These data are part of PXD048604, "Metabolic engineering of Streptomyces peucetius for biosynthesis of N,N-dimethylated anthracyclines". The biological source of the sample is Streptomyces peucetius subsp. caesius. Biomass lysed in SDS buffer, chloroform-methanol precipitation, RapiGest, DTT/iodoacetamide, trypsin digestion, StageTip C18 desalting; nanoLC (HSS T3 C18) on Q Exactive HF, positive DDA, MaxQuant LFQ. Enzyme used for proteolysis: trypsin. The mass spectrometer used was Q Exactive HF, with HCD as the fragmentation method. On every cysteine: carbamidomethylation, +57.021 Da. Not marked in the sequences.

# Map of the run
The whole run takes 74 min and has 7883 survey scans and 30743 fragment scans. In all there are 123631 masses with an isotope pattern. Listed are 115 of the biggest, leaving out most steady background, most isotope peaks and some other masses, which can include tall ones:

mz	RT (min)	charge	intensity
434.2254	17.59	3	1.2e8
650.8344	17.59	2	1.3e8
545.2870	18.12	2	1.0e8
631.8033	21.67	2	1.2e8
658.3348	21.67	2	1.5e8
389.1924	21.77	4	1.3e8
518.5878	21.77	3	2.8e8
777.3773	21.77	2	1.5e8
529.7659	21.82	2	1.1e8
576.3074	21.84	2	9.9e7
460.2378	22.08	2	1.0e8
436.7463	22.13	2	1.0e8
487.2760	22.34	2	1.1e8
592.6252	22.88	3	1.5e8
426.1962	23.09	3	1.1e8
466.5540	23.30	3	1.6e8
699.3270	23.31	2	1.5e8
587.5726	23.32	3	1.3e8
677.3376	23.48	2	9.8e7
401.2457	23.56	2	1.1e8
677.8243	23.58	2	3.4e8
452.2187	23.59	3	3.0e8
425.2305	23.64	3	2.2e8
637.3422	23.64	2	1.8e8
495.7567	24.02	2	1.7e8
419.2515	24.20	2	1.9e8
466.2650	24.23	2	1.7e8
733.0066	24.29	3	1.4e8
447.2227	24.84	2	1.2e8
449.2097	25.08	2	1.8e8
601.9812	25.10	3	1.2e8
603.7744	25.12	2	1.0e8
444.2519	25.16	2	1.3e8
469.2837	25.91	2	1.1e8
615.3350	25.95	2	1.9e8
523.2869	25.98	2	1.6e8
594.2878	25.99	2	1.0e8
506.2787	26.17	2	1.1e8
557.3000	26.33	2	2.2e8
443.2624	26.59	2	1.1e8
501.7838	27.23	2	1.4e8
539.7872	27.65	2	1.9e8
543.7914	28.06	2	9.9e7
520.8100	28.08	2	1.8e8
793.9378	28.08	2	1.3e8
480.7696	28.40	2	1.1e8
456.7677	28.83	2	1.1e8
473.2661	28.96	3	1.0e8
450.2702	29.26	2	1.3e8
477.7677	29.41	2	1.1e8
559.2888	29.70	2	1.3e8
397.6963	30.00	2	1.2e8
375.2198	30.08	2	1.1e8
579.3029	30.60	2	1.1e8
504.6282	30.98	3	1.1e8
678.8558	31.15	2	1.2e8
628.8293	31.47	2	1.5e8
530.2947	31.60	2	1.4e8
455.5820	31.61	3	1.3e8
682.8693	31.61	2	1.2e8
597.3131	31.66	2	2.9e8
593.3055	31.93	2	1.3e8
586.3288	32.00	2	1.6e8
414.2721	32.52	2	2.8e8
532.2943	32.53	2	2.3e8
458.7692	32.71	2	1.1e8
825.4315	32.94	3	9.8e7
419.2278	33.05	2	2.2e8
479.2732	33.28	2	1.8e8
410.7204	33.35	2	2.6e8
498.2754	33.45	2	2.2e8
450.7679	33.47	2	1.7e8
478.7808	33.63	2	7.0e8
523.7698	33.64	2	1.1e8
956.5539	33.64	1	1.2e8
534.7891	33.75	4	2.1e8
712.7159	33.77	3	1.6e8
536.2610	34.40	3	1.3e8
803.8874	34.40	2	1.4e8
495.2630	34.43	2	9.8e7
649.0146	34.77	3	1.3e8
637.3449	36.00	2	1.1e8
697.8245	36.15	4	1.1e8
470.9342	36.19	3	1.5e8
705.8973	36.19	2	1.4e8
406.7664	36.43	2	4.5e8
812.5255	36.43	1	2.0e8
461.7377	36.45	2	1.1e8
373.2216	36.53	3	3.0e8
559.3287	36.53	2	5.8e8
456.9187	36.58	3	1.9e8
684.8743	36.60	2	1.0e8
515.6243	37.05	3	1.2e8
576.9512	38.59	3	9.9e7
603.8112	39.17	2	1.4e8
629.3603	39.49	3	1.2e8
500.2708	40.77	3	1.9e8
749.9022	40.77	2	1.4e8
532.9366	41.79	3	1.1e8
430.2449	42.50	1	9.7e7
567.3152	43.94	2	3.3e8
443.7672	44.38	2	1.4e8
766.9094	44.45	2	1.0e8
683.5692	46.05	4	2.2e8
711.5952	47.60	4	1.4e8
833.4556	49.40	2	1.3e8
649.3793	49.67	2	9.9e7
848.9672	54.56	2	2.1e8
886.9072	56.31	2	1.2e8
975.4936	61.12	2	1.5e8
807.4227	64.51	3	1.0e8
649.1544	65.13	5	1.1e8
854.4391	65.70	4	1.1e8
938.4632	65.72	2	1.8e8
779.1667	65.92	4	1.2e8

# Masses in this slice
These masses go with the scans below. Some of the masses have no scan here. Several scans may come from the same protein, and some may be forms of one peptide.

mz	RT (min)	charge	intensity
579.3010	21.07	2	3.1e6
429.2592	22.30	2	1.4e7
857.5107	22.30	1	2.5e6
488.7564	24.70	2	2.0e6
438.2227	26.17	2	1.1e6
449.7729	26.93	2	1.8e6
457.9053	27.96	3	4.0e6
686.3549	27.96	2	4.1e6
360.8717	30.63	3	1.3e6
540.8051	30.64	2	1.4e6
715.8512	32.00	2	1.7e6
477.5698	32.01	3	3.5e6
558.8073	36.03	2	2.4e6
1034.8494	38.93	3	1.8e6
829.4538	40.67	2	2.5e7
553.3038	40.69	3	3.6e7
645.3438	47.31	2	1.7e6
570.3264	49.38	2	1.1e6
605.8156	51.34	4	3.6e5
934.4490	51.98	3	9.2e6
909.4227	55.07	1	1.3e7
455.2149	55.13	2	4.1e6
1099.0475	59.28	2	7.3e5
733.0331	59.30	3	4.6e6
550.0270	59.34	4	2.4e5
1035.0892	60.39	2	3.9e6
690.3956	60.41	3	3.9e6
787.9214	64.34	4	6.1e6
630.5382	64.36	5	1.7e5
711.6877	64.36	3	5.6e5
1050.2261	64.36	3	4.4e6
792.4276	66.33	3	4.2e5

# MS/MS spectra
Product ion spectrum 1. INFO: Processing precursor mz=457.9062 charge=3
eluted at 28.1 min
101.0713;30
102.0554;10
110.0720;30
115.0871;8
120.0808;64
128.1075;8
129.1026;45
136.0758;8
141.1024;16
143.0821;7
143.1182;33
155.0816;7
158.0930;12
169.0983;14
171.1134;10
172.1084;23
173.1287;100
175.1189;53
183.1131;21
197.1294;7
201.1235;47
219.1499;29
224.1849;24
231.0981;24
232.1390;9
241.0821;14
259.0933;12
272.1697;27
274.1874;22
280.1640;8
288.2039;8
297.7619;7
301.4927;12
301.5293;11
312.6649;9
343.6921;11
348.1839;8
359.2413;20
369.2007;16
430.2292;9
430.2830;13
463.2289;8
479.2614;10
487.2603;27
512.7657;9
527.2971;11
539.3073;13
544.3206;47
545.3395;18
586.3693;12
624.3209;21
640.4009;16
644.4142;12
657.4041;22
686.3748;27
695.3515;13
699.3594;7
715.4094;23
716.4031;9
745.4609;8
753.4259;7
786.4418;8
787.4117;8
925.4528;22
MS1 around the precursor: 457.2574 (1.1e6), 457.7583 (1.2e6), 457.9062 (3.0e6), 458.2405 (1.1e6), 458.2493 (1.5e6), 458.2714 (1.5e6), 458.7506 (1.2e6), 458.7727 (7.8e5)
Peak assignments: 175.1189 [y1], 487.2603 [y5], 624.3209 [y6], 312.6649 [y6++], 695.3515 [y7], 348.1839 [y7++], 925.4528 [y9], 463.2289 [y9++], 512.7657 [y10++], 201.1235 [b2], 158.0930 [y1-NH3], 183.1131 [b2-H2O], 173.1287 [a2], 102.0554 [immonium E], 110.0720 [immonium H], 120.0808 [immonium F]
Candidate peptides:
#1 TVFVTEAHGPASR | confident, 99%

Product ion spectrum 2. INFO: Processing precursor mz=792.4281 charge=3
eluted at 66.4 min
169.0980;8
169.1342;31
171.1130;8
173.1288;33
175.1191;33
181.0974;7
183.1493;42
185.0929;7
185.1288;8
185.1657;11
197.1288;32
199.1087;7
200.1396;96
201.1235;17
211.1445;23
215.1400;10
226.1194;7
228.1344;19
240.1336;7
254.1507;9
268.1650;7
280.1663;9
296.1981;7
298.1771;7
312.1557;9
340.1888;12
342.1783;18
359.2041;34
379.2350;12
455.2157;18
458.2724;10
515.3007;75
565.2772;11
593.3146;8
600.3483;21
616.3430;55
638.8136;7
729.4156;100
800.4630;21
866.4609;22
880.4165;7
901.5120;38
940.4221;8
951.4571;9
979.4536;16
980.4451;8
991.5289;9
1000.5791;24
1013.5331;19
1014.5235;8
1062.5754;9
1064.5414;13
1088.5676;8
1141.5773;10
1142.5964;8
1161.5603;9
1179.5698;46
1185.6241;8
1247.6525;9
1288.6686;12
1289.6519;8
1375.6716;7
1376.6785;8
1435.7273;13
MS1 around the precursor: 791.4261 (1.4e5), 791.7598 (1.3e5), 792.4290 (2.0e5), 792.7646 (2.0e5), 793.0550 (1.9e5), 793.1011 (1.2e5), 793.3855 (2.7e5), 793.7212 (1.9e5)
Peak assignments: 175.1191 [y1], 359.2041 [y3], 458.2724 [y4], 616.3430 [y6], 800.4630 [y8], 901.5120 [y9], 1000.5791 [y10], 201.1235 [b2], 880.4165 [b8], 951.4571 [b9], 1064.5414 [b10], 1179.5698 [b11], 638.8136 [b12++], 342.1783 [y3-NH3], 240.1336 [b3-H2O], 1161.5603 [b11-H2O], 173.1288 [a2], 169.1342 [int PV-CO], 171.1130 [int IG], 185.0929 [int PS], 185.1288 [int AL], 197.1288 [int PV], 215.1400 [int LT], 254.1507 [int GVP], 296.1981 [int PVV], 312.1557 [int DPV]
Candidate peptides:
#1 SIGDEIHQALDPVVTALTGVPSR | confident, 99%

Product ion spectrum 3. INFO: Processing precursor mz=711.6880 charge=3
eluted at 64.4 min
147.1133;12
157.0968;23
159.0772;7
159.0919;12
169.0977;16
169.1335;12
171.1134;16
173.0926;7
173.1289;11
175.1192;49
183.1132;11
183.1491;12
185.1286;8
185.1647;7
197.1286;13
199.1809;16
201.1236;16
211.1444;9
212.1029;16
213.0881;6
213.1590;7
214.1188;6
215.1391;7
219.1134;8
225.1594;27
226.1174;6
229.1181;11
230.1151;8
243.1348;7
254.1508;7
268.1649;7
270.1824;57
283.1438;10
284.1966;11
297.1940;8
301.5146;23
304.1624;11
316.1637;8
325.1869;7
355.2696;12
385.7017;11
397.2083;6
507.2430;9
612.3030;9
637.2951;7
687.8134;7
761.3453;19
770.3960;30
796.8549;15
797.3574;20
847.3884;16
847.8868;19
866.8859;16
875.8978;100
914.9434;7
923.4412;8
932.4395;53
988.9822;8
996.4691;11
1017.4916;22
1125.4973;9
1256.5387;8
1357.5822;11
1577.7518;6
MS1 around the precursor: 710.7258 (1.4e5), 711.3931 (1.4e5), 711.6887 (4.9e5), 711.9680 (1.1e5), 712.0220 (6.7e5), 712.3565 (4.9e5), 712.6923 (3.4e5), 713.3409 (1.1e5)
Peak assignments: 175.1192 [y1], 304.1624 [y2], 770.3960 [y5], 385.7017 [y5++], 507.2430 [y7++], 687.8134 [y10++], 761.3453 [y11++], 847.3884 [y13++], 875.8978 [y14++], 932.4395 [y15++], 988.9822 [y16++], 1017.4916 [y17++], 157.0968 [b2], 270.1824 [b3], 1125.4973 [y8-NH3], 1256.5387 [y9-NH3], 1357.5822 [y10-NH3], 866.8859 [y14-H2O++], 923.4412 [y15-H2O++], 159.0772 [int GT], 171.1134 [int GL], 173.0926 [int TA], 212.1029 [int GTA-H2O], 219.1134 [int AF], 230.1151 [int GTA], 284.1966 [int GLL], 847.8868 [y13++ isotope]
Candidate peptides:
#1 VGLLGTAFTMEQDFYRER | confident, 99%

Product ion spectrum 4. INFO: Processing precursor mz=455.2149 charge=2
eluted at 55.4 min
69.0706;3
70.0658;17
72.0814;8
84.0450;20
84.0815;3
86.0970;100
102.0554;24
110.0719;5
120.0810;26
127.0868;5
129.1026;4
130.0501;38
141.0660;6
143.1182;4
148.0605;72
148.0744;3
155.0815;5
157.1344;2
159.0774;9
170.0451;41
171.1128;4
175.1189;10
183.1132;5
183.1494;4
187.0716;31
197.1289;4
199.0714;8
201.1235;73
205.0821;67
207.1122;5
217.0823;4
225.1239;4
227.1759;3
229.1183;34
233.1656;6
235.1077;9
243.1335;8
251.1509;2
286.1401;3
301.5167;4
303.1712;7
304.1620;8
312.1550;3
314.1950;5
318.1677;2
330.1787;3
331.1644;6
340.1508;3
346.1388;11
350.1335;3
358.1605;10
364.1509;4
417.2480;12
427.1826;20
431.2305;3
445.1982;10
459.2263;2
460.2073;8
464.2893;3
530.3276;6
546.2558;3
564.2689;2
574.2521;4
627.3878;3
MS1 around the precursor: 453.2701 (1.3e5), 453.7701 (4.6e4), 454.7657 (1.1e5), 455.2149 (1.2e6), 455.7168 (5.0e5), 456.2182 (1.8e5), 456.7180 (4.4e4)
Peak assignments: 148.0605 [y1], 205.0821 [y2], 318.1677 [y3], 229.1183 [b2], 358.1605 [b3], 445.1982 [b4], 130.0501 [y1-H2O], 187.0716 [y2-H2O], 340.1508 [b3-H2O], 427.1826 [b4-H2O], 574.2521 [b5-H2O], 201.1235 [a2], 143.1182 [int IG-CO], 171.1128 [int IG], 199.0714 [int ES-H2O], 207.1122 [int SF-CO], 217.0823 [int ES], 225.1239 [int LE-H2O], 235.1077 [int SF], 243.1335 [int LE], 346.1388 [int ESF-H2O], 364.1509 [int ESF], 84.0450 [immonium E-H2O], 86.0970 [immonium L/I], 102.0554 [immonium E], 120.0810 [immonium F]
Candidate peptides:
#1 DLESFIGE | confident, 99%

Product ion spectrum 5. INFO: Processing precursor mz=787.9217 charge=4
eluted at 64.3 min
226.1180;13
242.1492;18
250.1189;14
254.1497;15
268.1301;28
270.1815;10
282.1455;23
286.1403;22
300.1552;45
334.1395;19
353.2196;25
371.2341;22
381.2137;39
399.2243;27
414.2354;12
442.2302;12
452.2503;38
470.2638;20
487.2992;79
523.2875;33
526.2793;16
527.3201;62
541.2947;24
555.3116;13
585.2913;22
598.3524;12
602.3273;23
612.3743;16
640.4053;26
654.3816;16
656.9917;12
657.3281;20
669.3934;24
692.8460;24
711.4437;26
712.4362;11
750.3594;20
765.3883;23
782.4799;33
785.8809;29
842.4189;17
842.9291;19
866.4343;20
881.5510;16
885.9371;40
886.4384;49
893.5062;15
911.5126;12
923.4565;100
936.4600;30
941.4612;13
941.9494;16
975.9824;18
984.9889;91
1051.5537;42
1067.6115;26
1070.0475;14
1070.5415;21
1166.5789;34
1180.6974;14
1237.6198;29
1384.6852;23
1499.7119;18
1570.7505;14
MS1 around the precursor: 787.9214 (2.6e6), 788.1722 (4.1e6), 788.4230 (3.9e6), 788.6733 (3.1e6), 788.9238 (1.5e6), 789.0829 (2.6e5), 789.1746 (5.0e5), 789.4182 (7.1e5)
Peak assignments: 487.2992 [y4], 602.3273 [y5], 765.3883 [y6], 866.4343 [y7], 923.4565 [y8], 1051.5537 [y9], 526.2793 [y9++], 1166.5789 [y10], 1237.6198 [y11], 1384.6852 [y12], 692.8460 [y12++], 1499.7119 [y13], 750.3594 [y13++], 1570.7505 [y14], 785.8809 [y14++], 842.4189 [y15++], 885.9371 [y16++], 936.4600 [y17++], 984.9889 [y18++], 656.9917 [y18+++], 1070.0475 [y20++], 300.1552 [b3], 399.2243 [b4], 470.2638 [b5], 541.2947 [b6], 654.3816 [b7], 782.4799 [b8], 911.5126 [b9], 1067.6115 [b11], 1180.6974 [b12], 975.9824 [y18-H2O++], 282.1455 [b3-H2O], 381.2137 [b4-H2O], 452.2503 [b5-H2O], 523.2875 [b6-H2O], 893.5062 [b9-H2O], 242.1492 [int QL], 268.1301 [int EVG-H2O], 270.1815 [int AVV], 286.1403 [int EVG], 334.1395 [int ADF], 414.2354 [int KEVG], 585.2913 [int PTSLAD], 657.3281 [y18+++ isotope], 886.4384 [y16++ isotope], 1070.5415 [y20++ isotope]
Candidate peptides:
#1 EAVVAALKEVGLPTSLADFADKGTYDAQLR | confident, 99%

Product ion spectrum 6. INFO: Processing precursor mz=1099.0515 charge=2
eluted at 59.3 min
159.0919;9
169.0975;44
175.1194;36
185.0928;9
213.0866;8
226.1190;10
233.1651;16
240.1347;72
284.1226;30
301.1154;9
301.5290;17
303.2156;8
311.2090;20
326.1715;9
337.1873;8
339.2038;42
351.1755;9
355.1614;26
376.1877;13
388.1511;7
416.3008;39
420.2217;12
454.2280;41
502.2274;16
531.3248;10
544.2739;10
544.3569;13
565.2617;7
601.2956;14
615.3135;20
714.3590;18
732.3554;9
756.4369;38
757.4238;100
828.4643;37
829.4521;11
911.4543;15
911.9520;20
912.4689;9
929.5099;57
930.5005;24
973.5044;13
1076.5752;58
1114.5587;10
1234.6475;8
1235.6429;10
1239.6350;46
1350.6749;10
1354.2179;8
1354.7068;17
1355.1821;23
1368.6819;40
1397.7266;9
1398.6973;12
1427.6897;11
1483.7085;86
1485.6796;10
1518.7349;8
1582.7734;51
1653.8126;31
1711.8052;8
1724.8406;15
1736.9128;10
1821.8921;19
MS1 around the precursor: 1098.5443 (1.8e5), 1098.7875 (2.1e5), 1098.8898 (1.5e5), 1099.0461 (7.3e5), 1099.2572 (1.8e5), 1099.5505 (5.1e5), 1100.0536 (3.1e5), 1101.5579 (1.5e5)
Peak assignments: 175.1194 [y1], 303.2156 [y2], 416.3008 [y3], 531.3248 [y4], 757.4238 [y6], 828.4643 [y7], 929.5099 [y8], 1076.5752 [y9], 1239.6350 [y10], 1368.6819 [y11], 1483.7085 [y12], 1582.7734 [y13], 1653.8126 [y14], 1724.8406 [y15], 1821.8921 [y16], 911.4543 [y16++], 376.1877 [b3], 544.2739 [b5], 615.3135 [b6], 912.4689 [y8-NH3], 1350.6749 [y11-H2O], 233.1651 [a2], 169.0975 [int PA], 185.0928 [int DP-CO], 213.0866 [int DP], 240.1347 [int PAA], 284.1226 [int DPA], 339.2038 [int PAAV], 355.1614 [int DPAA], 454.2280 [int PAAVD], 911.9520 [y16++ isotope]
Candidate peptides:
#1 IFDPAAVDEYFTAPEDIKR | confident, 99%

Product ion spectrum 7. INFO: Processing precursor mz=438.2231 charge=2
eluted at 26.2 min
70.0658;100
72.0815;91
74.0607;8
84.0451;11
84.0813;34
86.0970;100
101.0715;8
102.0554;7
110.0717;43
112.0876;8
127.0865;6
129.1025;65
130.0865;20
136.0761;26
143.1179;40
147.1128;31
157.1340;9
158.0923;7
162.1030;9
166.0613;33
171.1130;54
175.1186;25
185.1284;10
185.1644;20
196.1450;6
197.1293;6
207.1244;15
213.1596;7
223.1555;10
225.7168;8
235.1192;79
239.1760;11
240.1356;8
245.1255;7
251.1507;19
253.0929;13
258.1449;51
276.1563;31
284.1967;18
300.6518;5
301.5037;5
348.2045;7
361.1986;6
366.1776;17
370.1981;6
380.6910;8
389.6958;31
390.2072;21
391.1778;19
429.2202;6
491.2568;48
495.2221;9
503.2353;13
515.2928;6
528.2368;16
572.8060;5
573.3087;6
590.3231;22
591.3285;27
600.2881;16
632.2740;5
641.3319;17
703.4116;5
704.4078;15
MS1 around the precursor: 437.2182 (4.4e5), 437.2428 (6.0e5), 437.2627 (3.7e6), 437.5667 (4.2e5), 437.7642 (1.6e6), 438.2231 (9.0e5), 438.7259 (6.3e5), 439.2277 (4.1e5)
Peak assignments: 147.1128 [y1], 276.1563 [y2], 391.1778 [y3], 528.2368 [y4], 641.3319 [y5], 389.6958 [y6++], 235.1192 [b2], 348.2045 [b3], 600.2881 [b5], 300.6518 [b5++], 129.1025 [y1-H2O], 130.0865 [y1-NH3], 258.1449 [y2-H2O], 380.6910 [y6-H2O++], 207.1244 [a2], 429.2202 [precursor-H2O++], 223.1555 [int HL-CO], 251.1507 [int HL], 253.0929 [int HD], 366.1776 [int LHD], 495.2221 [int LHDE], 503.2353 [int HLHD], 70.0658 [immonium P], 84.0451 [immonium E-H2O], 84.0813 [immonium K-NH3], 86.0970 [immonium L/I], 102.0554 [immonium E], 110.0717 [immonium H]
Candidate peptides:
#1 PHLHDEK | confident, 99%

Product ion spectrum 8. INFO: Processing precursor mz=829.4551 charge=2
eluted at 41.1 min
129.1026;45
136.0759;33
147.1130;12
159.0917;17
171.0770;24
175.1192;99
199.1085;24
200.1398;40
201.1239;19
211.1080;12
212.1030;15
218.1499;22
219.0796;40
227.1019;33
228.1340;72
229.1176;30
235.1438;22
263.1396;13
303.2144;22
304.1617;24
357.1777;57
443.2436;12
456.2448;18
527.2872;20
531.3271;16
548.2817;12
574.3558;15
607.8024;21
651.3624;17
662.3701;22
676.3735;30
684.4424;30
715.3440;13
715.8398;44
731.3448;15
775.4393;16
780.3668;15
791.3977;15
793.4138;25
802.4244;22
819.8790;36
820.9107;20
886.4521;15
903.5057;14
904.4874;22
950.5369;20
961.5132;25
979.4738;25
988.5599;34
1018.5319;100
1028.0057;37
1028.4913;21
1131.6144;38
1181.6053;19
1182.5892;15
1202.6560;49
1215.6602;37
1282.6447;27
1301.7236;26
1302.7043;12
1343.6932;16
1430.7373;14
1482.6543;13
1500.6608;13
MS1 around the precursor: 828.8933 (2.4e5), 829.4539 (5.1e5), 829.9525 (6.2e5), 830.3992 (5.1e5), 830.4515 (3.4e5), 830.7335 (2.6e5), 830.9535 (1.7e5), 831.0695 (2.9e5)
Peak assignments: 175.1192 [y1], 548.2817 [y5], 676.3735 [y6], 791.3977 [y7], 904.4874 [y8], 961.5132 [y9], 1018.5319 [y10], 1131.6144 [y11], 1202.6560 [y12], 1301.7236 [y13], 651.3624 [y13++], 228.1340 [b2], 357.1777 [b3], 456.2448 [b4], 527.2872 [b5], 211.1080 [b2-NH3], 200.1398 [a2]
Candidate peptides:
#1 NLEVALGGLDKGSQTR | probable, 90%

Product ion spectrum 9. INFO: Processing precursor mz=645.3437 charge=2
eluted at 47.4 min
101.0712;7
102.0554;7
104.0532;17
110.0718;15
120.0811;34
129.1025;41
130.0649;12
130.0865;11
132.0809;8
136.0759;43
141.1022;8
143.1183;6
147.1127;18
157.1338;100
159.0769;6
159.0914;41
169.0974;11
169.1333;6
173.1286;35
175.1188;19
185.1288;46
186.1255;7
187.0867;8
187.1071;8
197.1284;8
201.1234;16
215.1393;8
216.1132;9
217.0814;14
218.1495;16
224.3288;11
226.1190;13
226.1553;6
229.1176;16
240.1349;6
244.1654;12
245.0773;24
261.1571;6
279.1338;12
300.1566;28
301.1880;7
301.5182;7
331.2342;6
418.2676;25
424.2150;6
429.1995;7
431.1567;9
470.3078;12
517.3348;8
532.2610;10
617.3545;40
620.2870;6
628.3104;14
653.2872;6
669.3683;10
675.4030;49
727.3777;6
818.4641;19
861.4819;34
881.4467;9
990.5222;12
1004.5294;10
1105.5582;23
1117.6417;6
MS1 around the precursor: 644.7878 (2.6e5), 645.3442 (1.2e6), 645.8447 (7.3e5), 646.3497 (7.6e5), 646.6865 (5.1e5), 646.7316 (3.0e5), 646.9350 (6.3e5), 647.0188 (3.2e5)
Peak assignments: no ion series assigned
Candidate peptides: unassigned

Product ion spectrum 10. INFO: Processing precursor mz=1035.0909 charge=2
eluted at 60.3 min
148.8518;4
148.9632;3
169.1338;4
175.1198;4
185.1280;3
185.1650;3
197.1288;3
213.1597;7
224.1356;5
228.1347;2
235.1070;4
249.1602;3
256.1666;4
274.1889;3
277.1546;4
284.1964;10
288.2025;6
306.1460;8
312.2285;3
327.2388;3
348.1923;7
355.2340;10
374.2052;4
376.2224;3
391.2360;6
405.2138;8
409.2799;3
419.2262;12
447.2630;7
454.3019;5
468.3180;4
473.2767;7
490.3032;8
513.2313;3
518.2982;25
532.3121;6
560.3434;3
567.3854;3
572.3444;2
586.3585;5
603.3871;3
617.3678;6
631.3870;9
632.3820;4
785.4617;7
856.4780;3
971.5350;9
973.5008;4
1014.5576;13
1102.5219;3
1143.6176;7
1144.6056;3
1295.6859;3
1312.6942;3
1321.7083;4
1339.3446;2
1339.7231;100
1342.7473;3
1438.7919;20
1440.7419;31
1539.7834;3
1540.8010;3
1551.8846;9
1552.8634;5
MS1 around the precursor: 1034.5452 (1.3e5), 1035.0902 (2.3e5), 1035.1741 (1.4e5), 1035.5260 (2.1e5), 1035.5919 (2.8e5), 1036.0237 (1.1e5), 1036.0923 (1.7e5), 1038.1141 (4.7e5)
Peak assignments: 175.1198 [y1], 288.2025 [y2], 785.4617 [y7], 856.4780 [y8], 1014.5576 [y10], 1143.6176 [y11], 1339.7231 [y13], 1438.7919 [y14], 1551.8846 [y15], 213.1597 [b2], 284.1964 [b3], 355.2340 [b4], 518.2982 [b5], 631.3870 [b6], 1321.7083 [y13-H2O], 185.1650 [a2], 327.2388 [a4], 490.3032 [a5], 603.3871 [a6], 169.1338 [int VP-CO], 185.1280 [int LA], 197.1288 [int VP], 235.1070 [int AY], 249.1602 [int YI-CO], 256.1666 [int LAA], 277.1546 [int YI], 306.1460 [int AAY], 348.1923 [int AYI], 376.2224 [int YIV], 409.2799 [int IVPV], 419.2262 [int LAAY], 447.2630 [int AYIV], 473.2767 [int YIVP]
Candidate peptides:
#1 VLAAYIVPVEGTAPTVAELR | confident, 99%

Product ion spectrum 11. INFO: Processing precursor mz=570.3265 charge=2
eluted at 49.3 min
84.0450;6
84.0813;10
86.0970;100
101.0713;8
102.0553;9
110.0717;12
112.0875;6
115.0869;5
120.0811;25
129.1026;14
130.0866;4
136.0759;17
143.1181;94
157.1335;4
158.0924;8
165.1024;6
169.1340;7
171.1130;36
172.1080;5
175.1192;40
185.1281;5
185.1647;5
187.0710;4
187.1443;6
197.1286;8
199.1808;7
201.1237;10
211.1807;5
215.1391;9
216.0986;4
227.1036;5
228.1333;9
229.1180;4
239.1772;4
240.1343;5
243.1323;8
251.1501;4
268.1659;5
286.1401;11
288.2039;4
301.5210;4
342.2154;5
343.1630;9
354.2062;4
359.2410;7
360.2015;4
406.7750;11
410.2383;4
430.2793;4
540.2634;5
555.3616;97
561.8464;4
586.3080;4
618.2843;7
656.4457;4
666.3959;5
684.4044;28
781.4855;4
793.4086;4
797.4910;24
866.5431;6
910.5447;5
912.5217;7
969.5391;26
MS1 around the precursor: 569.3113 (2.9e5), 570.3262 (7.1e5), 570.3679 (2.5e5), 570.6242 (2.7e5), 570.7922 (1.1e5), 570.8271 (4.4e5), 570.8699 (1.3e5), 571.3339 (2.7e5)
Peak assignments: 175.1192 [y1], 288.2039 [y2], 359.2410 [y3], 555.3616 [y5], 684.4044 [y6], 797.4910 [y7], 912.5217 [y8], 969.5391 [y9], 171.1130 [b2], 228.1333 [b3], 343.1630 [b4], 158.0924 [y1-NH3], 342.2154 [y3-NH3], 666.3959 [y6-H2O], 143.1181 [a2], 157.1335 [int AL-CO], 169.1340 [int PV-CO], 185.1281 [int AL], 197.1286 [int PV], 201.1237 [int DL-CO], 215.1391 [int LE-CO], 227.1036 [int EP], 229.1180 [int DL], 243.1323 [int LE], 268.1659 [int PVA], 286.1401 [int LGD], 84.0450 [immonium E-H2O], 86.0970 [immonium L/I], 102.0553 [immonium E], 112.0875 [immonium R-NH3]
Candidate peptides:
#1 GLGDLEPVALR | confident, 99%

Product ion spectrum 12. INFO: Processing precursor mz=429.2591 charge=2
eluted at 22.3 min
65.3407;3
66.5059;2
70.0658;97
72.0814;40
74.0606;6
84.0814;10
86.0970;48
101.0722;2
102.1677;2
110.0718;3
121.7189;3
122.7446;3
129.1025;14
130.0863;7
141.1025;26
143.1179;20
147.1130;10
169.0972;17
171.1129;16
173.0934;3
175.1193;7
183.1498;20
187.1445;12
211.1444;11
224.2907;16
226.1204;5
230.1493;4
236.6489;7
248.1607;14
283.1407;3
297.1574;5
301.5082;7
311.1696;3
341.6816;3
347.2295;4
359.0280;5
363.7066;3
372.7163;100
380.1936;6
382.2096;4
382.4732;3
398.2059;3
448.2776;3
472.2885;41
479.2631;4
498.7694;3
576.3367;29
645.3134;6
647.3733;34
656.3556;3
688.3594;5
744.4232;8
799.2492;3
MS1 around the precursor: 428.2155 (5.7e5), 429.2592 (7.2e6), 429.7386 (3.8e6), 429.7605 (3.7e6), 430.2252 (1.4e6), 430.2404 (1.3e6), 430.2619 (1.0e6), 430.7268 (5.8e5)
Peak assignments: 147.1130 [y1], 248.1607 [y2], 347.2295 [y3], 448.2776 [y4], 576.3367 [y6], 647.3733 [y7], 744.4232 [y8], 372.7163 [y8++], 211.1444 [b2], 129.1025 [y1-H2O], 130.0863 [y1-NH3], 230.1493 [y2-H2O], 183.1498 [a2], 141.1025 [int PA-CO], 169.0972 [int PA], 173.0934 [int AT], 226.1204 [int PAG], 297.1574 [int PAGA], 398.2059 [int PAGAT], 70.0658 [immonium P], 72.0814 [immonium V], 74.0606 [immonium T], 84.0814 [immonium K-NH3], 86.0970 [immonium L/I]
Candidate peptides:
#1 LPAGATVTK | confident, 99%

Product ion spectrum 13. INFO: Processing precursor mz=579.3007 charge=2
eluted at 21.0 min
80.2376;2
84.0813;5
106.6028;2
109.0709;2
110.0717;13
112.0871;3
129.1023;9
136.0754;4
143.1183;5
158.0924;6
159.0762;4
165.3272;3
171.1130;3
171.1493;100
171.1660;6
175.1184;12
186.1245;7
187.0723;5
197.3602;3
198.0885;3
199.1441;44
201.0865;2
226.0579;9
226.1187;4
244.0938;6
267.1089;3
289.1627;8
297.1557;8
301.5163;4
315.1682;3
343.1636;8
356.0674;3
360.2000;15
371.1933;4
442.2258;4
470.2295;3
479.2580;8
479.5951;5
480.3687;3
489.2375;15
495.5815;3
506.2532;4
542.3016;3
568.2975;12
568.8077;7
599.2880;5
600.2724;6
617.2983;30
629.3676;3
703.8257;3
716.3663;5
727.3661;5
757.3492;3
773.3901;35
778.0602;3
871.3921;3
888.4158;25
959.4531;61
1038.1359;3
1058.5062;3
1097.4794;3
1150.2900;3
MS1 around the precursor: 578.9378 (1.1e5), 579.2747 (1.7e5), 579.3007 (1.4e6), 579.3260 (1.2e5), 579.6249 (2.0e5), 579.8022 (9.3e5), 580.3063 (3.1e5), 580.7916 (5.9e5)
Peak assignments: 175.1184 [y1], 289.1627 [y3], 360.2000 [y4], 489.2375 [y5], 617.2983 [y6], 716.3663 [y7], 773.3901 [y8], 888.4158 [y9], 959.4531 [y10], 1058.5062 [y11], 199.1441 [b2], 442.2258 [b5], 158.0924 [y1-NH3], 599.2880 [y6-H2O], 600.2724 [y6-NH3], 871.3921 [y9-NH3], 171.1493 [a2], 143.1183 [int VA-CO], 159.0762 [int AD-CO], 171.1130 [int VA], 187.0723 [int AD], 201.0865 [int EA], 244.0938 [int ADG], 112.0871 [immonium R-NH3]
Candidate peptides:
#1 VVADGVQEAGGR | confident, 99%

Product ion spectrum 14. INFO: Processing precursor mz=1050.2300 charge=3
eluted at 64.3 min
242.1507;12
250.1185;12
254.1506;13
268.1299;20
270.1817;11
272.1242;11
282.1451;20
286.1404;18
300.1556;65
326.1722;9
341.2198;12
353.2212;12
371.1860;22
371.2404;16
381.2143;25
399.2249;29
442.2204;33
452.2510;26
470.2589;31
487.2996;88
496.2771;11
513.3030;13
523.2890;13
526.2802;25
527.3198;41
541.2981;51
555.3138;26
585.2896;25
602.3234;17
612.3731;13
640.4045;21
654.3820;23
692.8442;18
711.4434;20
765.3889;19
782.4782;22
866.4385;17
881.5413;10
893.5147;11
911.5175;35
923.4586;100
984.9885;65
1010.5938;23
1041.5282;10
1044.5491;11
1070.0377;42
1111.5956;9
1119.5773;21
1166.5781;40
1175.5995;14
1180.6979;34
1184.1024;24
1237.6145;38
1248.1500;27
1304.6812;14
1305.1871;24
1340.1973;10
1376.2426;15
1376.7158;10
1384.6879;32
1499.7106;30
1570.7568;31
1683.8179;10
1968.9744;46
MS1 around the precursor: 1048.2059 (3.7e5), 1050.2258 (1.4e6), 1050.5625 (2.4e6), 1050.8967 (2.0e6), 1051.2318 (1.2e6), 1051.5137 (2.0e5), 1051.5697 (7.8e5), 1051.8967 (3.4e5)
The same neutral mass as scan 5, in a different charge state and at about the same time. Recurring here: scan 5's y10, y11, y12, y12++, y13, y14, y18++ and y20++.
Peak assignments: 487.2996 [y4], 602.3234 [y5], 765.3889 [y6], 866.4385 [y7], 923.4586 [y8], 526.2802 [y9++], 1166.5781 [y10], 1237.6145 [y11], 1384.6879 [y12], 692.8442 [y12++], 1499.7106 [y13], 1570.7568 [y14], 1683.8179 [y15], 1968.9744 [y18], 984.9885 [y18++], 1041.5282 [y19++], 1070.0377 [y20++], 1119.5773 [y21++], 1184.1024 [y22++], 1248.1500 [y23++], 1304.6812 [y24++], 1340.1973 [y25++], 300.1556 [b3], 399.2249 [b4], 470.2589 [b5], 541.2981 [b6], 654.3820 [b7], 782.4782 [b8], 911.5175 [b9], 1010.5938 [b10], 1180.6979 [b12], 282.1451 [b3-H2O], 381.2143 [b4-H2O], 452.2510 [b5-H2O], 523.2890 [b6-H2O], 893.5147 [b9-H2O], 513.3030 [a6], 1044.5491 [precursor-NH3+++], 242.1507 [int QL], 268.1299 [int EVG-H2O], 270.1817 [int AVV], 286.1404 [int EVG], 341.2198 [int AVVA], 585.2896 [int PTSLAD], 1305.1871 [y24++ isotope]
Candidate peptides:
#1 EAVVAALKEVGLPTSLADFADKGTYDAQLR | confident, 99%

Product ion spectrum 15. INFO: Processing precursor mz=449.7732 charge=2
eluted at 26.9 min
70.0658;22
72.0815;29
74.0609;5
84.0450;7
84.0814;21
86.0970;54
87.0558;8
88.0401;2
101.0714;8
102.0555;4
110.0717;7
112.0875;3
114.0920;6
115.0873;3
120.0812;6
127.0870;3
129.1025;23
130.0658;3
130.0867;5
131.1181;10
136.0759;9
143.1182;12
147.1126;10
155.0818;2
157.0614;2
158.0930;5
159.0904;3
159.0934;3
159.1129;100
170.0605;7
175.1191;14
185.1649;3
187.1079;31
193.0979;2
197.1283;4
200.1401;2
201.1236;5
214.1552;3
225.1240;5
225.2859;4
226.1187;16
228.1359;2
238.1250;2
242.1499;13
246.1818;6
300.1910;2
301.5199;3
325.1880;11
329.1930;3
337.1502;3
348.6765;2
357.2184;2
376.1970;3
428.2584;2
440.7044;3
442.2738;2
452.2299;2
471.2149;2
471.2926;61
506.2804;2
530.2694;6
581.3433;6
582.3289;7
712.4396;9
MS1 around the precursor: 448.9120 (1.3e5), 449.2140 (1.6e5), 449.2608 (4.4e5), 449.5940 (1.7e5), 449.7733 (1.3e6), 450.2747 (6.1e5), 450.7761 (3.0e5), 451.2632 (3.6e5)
Peak assignments: 147.1126 [y1], 246.1818 [y2], 471.2926 [y4], 712.4396 [y6], 187.1079 [b2], 300.1910 [b3], 129.1025 [y1-H2O], 130.0867 [y1-NH3], 357.2184 [y3-NH3], 582.3289 [y5-NH3], 159.1129 [a2], 200.1401 [int QV-CO], 214.1552 [int LQ-CO], 226.1187 [int QP], 228.1359 [int QV], 242.1499 [int LQ], 325.1880 [int PQV], 70.0658 [immonium P], 72.0815 [immonium V], 84.0450 [immonium Q-NH3], 84.0814 [immonium K-NH3], 86.0970 [immonium L/I], 101.0714 [immonium Q]
Candidate peptides:
#1 SVLQPQVK | confident, 99%

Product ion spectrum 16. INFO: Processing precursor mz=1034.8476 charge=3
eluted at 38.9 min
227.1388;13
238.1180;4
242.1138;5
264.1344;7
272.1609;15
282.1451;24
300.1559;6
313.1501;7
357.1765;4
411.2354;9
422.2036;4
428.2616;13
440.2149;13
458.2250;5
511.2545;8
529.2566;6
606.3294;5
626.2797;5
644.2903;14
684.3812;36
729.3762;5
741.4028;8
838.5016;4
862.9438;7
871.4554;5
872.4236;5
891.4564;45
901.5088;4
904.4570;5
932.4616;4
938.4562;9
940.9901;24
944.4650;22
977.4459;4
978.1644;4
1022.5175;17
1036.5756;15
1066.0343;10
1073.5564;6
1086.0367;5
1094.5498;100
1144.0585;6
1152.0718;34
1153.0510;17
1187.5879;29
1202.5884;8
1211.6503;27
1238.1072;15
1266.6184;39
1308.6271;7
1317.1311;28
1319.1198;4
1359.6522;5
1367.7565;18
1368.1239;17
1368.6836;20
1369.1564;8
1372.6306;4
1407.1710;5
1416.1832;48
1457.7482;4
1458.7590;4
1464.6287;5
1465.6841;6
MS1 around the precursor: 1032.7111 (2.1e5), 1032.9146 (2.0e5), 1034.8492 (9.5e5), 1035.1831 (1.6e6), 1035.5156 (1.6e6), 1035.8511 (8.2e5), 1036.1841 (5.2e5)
Peak assignments: 428.2616 [y4], 684.3812 [y6], 741.4028 [y7], 904.4570 [y8], 1211.6503 [y11], 606.3294 [y11++], 1367.7565 [y12], 862.9438 [y16++], 891.4564 [y17++], 940.9901 [y18++], 1022.5175 [y19++], 1066.0343 [y20++], 1094.5498 [y21++], 1152.0718 [y22++], 1187.5879 [y23++], 1238.1072 [y24++], 1266.6184 [y25++], 1317.1311 [y26++], 1416.1832 [y28++], 944.4650 [y28+++], 272.1609 [b3], 729.3762 [b8], 411.2354 [y4-NH3], 932.4616 [y18-NH3++], 1086.0367 [y21-NH3++], 1308.6271 [y26-NH3++], 1407.1710 [y28-H2O++], 282.1451 [int PTT-H2O], 300.1559 [int PTT], 357.1765 [int PTTG], 458.2250 [int PTTGT]
Candidate peptides:
#1 TAVPTTGTADGSYVGGGQDRPPLYGQQPGVR | confident, 99%

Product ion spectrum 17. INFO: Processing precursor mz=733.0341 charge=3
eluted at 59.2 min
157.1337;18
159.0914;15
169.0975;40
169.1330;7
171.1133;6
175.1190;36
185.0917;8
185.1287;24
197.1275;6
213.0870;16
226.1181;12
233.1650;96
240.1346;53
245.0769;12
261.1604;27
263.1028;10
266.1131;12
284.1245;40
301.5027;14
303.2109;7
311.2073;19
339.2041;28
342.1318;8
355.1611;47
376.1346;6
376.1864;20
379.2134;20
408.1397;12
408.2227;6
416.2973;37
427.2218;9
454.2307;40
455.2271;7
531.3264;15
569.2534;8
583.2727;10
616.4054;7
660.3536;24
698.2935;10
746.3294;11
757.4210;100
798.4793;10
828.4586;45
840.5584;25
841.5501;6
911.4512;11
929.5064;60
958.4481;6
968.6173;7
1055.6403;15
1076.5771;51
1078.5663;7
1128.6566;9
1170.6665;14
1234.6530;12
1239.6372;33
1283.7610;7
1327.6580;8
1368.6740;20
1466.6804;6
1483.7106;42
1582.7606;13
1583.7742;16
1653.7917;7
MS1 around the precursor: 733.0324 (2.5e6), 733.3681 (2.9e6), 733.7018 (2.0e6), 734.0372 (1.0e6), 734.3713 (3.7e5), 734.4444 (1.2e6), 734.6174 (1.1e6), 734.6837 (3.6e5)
The same neutral mass as scan 6, at another charge and at about the same time. The peaks in common include scan 6's y8, y9, y10, y11, y12, y13, y14 and y16++.
Peak assignments: 175.1190 [y1], 303.2109 [y2], 416.2973 [y3], 531.3264 [y4], 757.4210 [y6], 379.2134 [y6++], 828.4586 [y7], 929.5064 [y8], 1076.5771 [y9], 1239.6372 [y10], 1368.6740 [y11], 1483.7106 [y12], 1582.7606 [y13], 1653.7917 [y14], 911.4512 [y16++], 261.1604 [b2], 376.1864 [b3], 958.4481 [b9], 1466.6804 [y12-NH3], 455.2271 [b4-H2O], 233.1650 [a2], 169.0975 [int PA], 171.1133 [int AV], 185.0917 [int DP-CO], 213.0870 [int DP], 240.1346 [int PAA], 245.0769 [int DE], 263.1028 [int FD], 284.1245 [int DPA], 339.2041 [int PAAV], 342.1318 [int PED], 355.1611 [int DPAA], 408.1397 [int DEY], 454.2307 [int PAAVD], 583.2727 [int PAAVDE], 1583.7742 [y13 isotope]
Candidate peptides:
#1 IFDPAAVDEYFTAPEDIKR | confident, 99%

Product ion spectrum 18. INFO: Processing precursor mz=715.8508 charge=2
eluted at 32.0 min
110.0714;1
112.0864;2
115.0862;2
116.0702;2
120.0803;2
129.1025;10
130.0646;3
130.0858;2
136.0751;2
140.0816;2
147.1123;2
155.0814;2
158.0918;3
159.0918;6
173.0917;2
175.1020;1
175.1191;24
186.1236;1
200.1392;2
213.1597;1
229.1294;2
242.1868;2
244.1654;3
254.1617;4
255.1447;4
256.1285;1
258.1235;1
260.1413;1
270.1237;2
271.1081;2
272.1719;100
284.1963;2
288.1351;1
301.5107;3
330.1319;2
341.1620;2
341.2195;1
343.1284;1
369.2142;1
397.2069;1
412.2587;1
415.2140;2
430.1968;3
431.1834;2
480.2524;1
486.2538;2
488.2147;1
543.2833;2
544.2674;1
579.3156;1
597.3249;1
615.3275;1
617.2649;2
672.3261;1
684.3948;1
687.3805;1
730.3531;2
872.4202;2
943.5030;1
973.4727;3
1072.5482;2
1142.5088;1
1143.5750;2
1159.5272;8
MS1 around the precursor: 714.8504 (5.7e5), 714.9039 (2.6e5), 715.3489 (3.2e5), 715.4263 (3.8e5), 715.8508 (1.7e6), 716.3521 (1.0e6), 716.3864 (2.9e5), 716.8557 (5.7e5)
Peak assignments: 175.1191 [y1], 272.1719 [y2], 943.5030 [y8], 1072.5482 [y9], 1143.5750 [y10], 288.1351 [b2], 488.2147 [b4], 617.2649 [b5], 730.3531 [b6], 973.4727 [b8], 1159.5272 [b10], 158.0918 [y1-NH3], 254.1617 [y2-H2O], 255.1447 [y2-NH3], 270.1237 [b2-H2O], 341.1620 [b3-H2O], 1142.5088 [b10-NH3], 260.1413 [a2], 155.0814 [int TA-H2O], 173.0917 [int TA], 242.1868 [int IK], 330.1319 [int AEE], 430.1968 [int KDAD], 431.1834 [int TAEE], 112.0864 [immonium R-NH3], 159.0918 [immonium W]
Candidate peptides:
#1 WTAEEIKDADPR | confident, 99%

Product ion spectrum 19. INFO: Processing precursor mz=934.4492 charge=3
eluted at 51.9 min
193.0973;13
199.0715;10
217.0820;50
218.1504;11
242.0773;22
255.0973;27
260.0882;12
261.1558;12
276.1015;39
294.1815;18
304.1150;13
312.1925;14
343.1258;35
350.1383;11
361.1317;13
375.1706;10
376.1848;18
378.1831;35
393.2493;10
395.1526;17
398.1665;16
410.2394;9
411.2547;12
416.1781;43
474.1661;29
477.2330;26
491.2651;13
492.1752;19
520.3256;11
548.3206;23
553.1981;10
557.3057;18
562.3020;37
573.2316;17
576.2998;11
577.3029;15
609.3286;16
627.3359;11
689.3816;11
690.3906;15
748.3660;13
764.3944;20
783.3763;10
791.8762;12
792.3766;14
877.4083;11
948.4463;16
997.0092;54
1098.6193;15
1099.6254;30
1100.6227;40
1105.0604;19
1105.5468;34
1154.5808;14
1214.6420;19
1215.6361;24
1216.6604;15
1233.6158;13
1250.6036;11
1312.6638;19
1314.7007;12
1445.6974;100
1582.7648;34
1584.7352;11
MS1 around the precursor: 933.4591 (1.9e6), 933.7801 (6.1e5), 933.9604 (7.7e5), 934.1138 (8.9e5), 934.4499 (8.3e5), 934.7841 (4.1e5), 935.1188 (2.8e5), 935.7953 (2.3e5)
Peak assignments: no ion series assigned
Candidate peptides: unknown

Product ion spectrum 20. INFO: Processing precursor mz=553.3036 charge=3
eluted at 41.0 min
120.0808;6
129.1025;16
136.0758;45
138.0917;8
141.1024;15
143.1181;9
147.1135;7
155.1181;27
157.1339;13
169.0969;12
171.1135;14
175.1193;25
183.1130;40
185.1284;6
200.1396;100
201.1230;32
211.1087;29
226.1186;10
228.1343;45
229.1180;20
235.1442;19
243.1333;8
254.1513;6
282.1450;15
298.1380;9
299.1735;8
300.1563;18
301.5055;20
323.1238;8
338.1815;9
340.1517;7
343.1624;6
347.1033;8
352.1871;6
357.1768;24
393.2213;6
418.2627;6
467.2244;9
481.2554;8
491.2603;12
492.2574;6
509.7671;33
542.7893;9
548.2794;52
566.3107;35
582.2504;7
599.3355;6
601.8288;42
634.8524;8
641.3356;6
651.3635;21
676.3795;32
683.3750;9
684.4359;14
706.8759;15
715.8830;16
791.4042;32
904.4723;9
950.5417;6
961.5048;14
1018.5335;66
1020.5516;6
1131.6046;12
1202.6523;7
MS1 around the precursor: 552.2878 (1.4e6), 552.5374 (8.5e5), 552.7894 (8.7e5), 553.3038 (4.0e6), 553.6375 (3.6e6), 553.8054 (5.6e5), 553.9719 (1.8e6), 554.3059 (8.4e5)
Same neutral mass as scan 8, in a different charge state and at about the same time. The peaks in common include that scan's y5, y6, y7, y9, y10, y11, y12 and y13++.
Peak assignments: 175.1193 [y1], 491.2603 [y4], 548.2794 [y5], 676.3795 [y6], 791.4042 [y7], 961.5048 [y9], 481.2554 [y9++], 1018.5335 [y10], 509.7671 [y10++], 1131.6046 [y11], 566.3107 [y11++], 1202.6523 [y12], 601.8288 [y12++], 651.3635 [y13++], 715.8830 [y14++], 228.1343 [b2], 357.1768 [b3], 706.8759 [y14-H2O++], 211.1087 [b2-NH3], 340.1517 [b3-NH3], 200.1396 [a2], 143.1181 [int VA-CO], 157.1339 [int AL-CO], 171.1135 [int VA], 185.1284 [int AL], 201.1230 [int EV-CO], 229.1180 [int EV], 243.1333 [int LE], 282.1450 [int EVA-H2O], 299.1735 [int ALGG], 300.1563 [int EVA], 343.1624 [int GGLD]
Candidate peptides:
#1 NLEVALGGLDKGSQTR | confident, 99%

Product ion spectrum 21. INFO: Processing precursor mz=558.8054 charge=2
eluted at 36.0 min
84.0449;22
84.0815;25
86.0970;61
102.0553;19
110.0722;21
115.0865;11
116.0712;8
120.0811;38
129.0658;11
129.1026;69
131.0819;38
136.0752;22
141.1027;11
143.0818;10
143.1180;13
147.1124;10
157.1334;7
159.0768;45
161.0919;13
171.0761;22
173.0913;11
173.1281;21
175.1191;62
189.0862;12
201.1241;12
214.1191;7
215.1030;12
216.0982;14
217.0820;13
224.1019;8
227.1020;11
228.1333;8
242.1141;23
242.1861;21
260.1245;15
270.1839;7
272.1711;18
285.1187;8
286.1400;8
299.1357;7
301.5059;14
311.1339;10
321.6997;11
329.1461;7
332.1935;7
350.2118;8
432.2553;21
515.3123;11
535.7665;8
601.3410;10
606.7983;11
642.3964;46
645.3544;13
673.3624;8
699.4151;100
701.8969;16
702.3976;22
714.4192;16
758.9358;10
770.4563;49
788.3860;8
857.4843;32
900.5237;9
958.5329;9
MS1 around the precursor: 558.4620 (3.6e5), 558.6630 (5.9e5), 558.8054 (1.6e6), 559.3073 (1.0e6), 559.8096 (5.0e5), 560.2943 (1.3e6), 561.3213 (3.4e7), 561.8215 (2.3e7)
Peak assignments: 175.1191 [y1], 432.2553 [y4], 642.3964 [y6], 321.6997 [y6++], 699.4151 [y7], 350.2118 [y7++], 770.4563 [y8], 857.4843 [y9], 958.5329 [y10], 159.0768 [b2], 260.1245 [b3], 242.1141 [b3-H2O], 329.1461 [b4-H2O], 131.0819 [a2], 129.0658 [int AG], 161.0919 [int TS-CO], 171.0761 [int TS-H2O], 173.0913 [int AT], 173.1281 [int SL-CO], 189.0862 [int TS], 201.1241 [int SL], 216.0982 [int SAG], 86.0970 [immonium L/I]
Candidate peptides:
#1 SATSAGPLGSLR | confident, 99%

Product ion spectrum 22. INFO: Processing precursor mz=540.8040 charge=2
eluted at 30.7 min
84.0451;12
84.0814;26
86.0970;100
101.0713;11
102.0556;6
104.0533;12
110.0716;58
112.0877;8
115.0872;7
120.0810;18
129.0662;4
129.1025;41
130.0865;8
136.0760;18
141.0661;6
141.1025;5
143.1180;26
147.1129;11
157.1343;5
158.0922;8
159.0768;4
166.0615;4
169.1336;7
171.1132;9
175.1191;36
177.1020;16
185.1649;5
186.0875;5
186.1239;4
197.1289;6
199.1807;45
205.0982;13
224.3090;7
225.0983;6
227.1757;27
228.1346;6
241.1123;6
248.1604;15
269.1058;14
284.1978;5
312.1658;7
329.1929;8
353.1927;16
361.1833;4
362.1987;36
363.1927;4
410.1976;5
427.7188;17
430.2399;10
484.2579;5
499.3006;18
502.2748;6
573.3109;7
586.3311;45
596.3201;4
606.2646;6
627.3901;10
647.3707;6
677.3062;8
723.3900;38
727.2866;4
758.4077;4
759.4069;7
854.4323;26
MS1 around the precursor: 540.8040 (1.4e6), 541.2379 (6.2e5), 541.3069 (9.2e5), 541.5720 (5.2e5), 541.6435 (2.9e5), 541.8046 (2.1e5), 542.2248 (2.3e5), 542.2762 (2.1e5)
Peak assignments: 175.1191 [y1], 329.1929 [y3], 499.3006 [y5], 586.3311 [y6], 723.3900 [y7], 362.1987 [y7++], 854.4323 [y8], 427.7188 [y8++], 484.2579 [y9++], 227.1757 [b2], 158.0922 [y1-NH3], 312.1658 [y3-NH3], 353.1927 [y7-H2O++], 199.1807 [a2], 143.1180 [int GI-CO], 171.1132 [int GI], 225.0983 [int HS], 228.1346 [int GIG], 241.1123 [int MH-CO], 269.1058 [int MH], 86.0970 [immonium L/I], 104.0533 [immonium M], 110.0716 [immonium H], 112.0877 [immonium R-NH3]
Candidate peptides:
#1 LLMHSGIGPR | confident, 99%

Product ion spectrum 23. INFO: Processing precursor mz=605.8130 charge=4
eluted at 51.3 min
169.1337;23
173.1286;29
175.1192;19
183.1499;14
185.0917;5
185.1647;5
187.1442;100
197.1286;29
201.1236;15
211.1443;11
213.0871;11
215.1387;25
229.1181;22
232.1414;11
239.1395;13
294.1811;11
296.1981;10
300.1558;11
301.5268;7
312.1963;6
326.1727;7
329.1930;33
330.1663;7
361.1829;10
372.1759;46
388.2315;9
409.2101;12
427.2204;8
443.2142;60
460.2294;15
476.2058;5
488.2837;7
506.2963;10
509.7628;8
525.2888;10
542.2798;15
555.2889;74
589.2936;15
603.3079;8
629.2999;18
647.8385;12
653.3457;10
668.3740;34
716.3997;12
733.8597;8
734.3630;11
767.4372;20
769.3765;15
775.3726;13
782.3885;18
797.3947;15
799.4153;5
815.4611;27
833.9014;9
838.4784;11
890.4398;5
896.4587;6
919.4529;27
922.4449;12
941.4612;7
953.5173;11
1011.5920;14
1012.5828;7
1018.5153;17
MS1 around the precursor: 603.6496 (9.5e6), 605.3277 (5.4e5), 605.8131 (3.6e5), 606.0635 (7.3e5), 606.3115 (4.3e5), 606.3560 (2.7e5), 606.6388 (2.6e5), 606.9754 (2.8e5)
Peak assignments: 175.1192 [y1], 232.1414 [y2], 388.2315 [y4], 525.2888 [y5], 653.3457 [y6], 782.3885 [y7], 919.4529 [y8], 460.2294 [y8++], 1018.5153 [y9], 509.7628 [y9++], 647.8385 [y11++], 733.8597 [y13++], 769.3765 [y14++], 833.9014 [y15++], 890.4398 [y16++], 215.1387 [b2], 330.1663 [b3], 427.2204 [b4], 197.1286 [b2-H2O], 409.2101 [b4-H2O], 187.1442 [a2], 326.1727 [int IDP], 734.3630 [y13++ isotope]
Candidate peptides:
#1 TIDPLTLEAGDYIVHEQHGVGR | confident, 99%

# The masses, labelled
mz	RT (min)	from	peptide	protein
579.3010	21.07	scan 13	VVADGVQEAGGR	-
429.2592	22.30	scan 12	LPAGATVTK	-
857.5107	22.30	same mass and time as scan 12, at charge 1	LPAGATVTK	-
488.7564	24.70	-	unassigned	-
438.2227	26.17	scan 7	PHLHDEK	-
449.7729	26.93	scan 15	SVLQPQVK	mfd
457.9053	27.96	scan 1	TVFVTEAHGPASR	mfd
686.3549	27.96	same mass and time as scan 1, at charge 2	TVFVTEAHGPASR	mfd
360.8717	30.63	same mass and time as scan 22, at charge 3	LLMHSGIGPR	GMC family oxidoreductase N-terminal domain-containing protein (A0ABY6IAR3)
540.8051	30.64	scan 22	LLMHSGIGPR	GMC family oxidoreductase N-terminal domain-containing protein (A0ABY6IAR3)
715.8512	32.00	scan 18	WTAEEIKDADPR	-
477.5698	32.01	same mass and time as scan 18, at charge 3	WTAEEIKDADPR	-
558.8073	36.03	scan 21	SATSAGPLGSLR	-
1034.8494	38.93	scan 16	TAVPTTGTADGSYVGGGQDRPPLYGQQPGVR	-
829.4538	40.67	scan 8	NLEVALGGLDKGSQTR	-
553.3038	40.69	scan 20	NLEVALGGLDKGSQTR	-
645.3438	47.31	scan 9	unassigned	-
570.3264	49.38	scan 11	GLGDLEPVALR	mfd
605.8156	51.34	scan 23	TIDPLTLEAGDYIVHEQHGVGR	mfd
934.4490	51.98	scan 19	unassigned	-
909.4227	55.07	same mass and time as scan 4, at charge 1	DLESFIGE	-
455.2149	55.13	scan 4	DLESFIGE	-
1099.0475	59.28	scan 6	IFDPAAVDEYFTAPEDIKR	-
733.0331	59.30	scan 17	IFDPAAVDEYFTAPEDIKR	-
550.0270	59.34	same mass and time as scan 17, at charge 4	IFDPAAVDEYFTAPEDIKR	-
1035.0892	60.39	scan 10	VLAAYIVPVEGTAPTVAELR	-
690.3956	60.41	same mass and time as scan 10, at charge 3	VLAAYIVPVEGTAPTVAELR	-
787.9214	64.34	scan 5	EAVVAALKEVGLPTSLADFADKGTYDAQLR	-
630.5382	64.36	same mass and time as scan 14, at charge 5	EAVVAALKEVGLPTSLADFADKGTYDAQLR	-
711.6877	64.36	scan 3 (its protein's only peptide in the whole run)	VGLLGTAFTMEQDFYRER	Aspartate/glutamate racemase family protein (A0ABY6I6E6) (rests on one peptide)
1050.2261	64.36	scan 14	EAVVAALKEVGLPTSLADFADKGTYDAQLR	-
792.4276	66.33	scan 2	SIGDEIHQALDPVVTALTGVPSR	-

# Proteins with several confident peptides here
- Scans 1, 11, 15 and 23: 4 peptides of Transcription-repair-coupling factor (mfd, A0ABY6I6C4). These scans cover residues 134-152, 410-422 and 494-515 of its 1177 residues.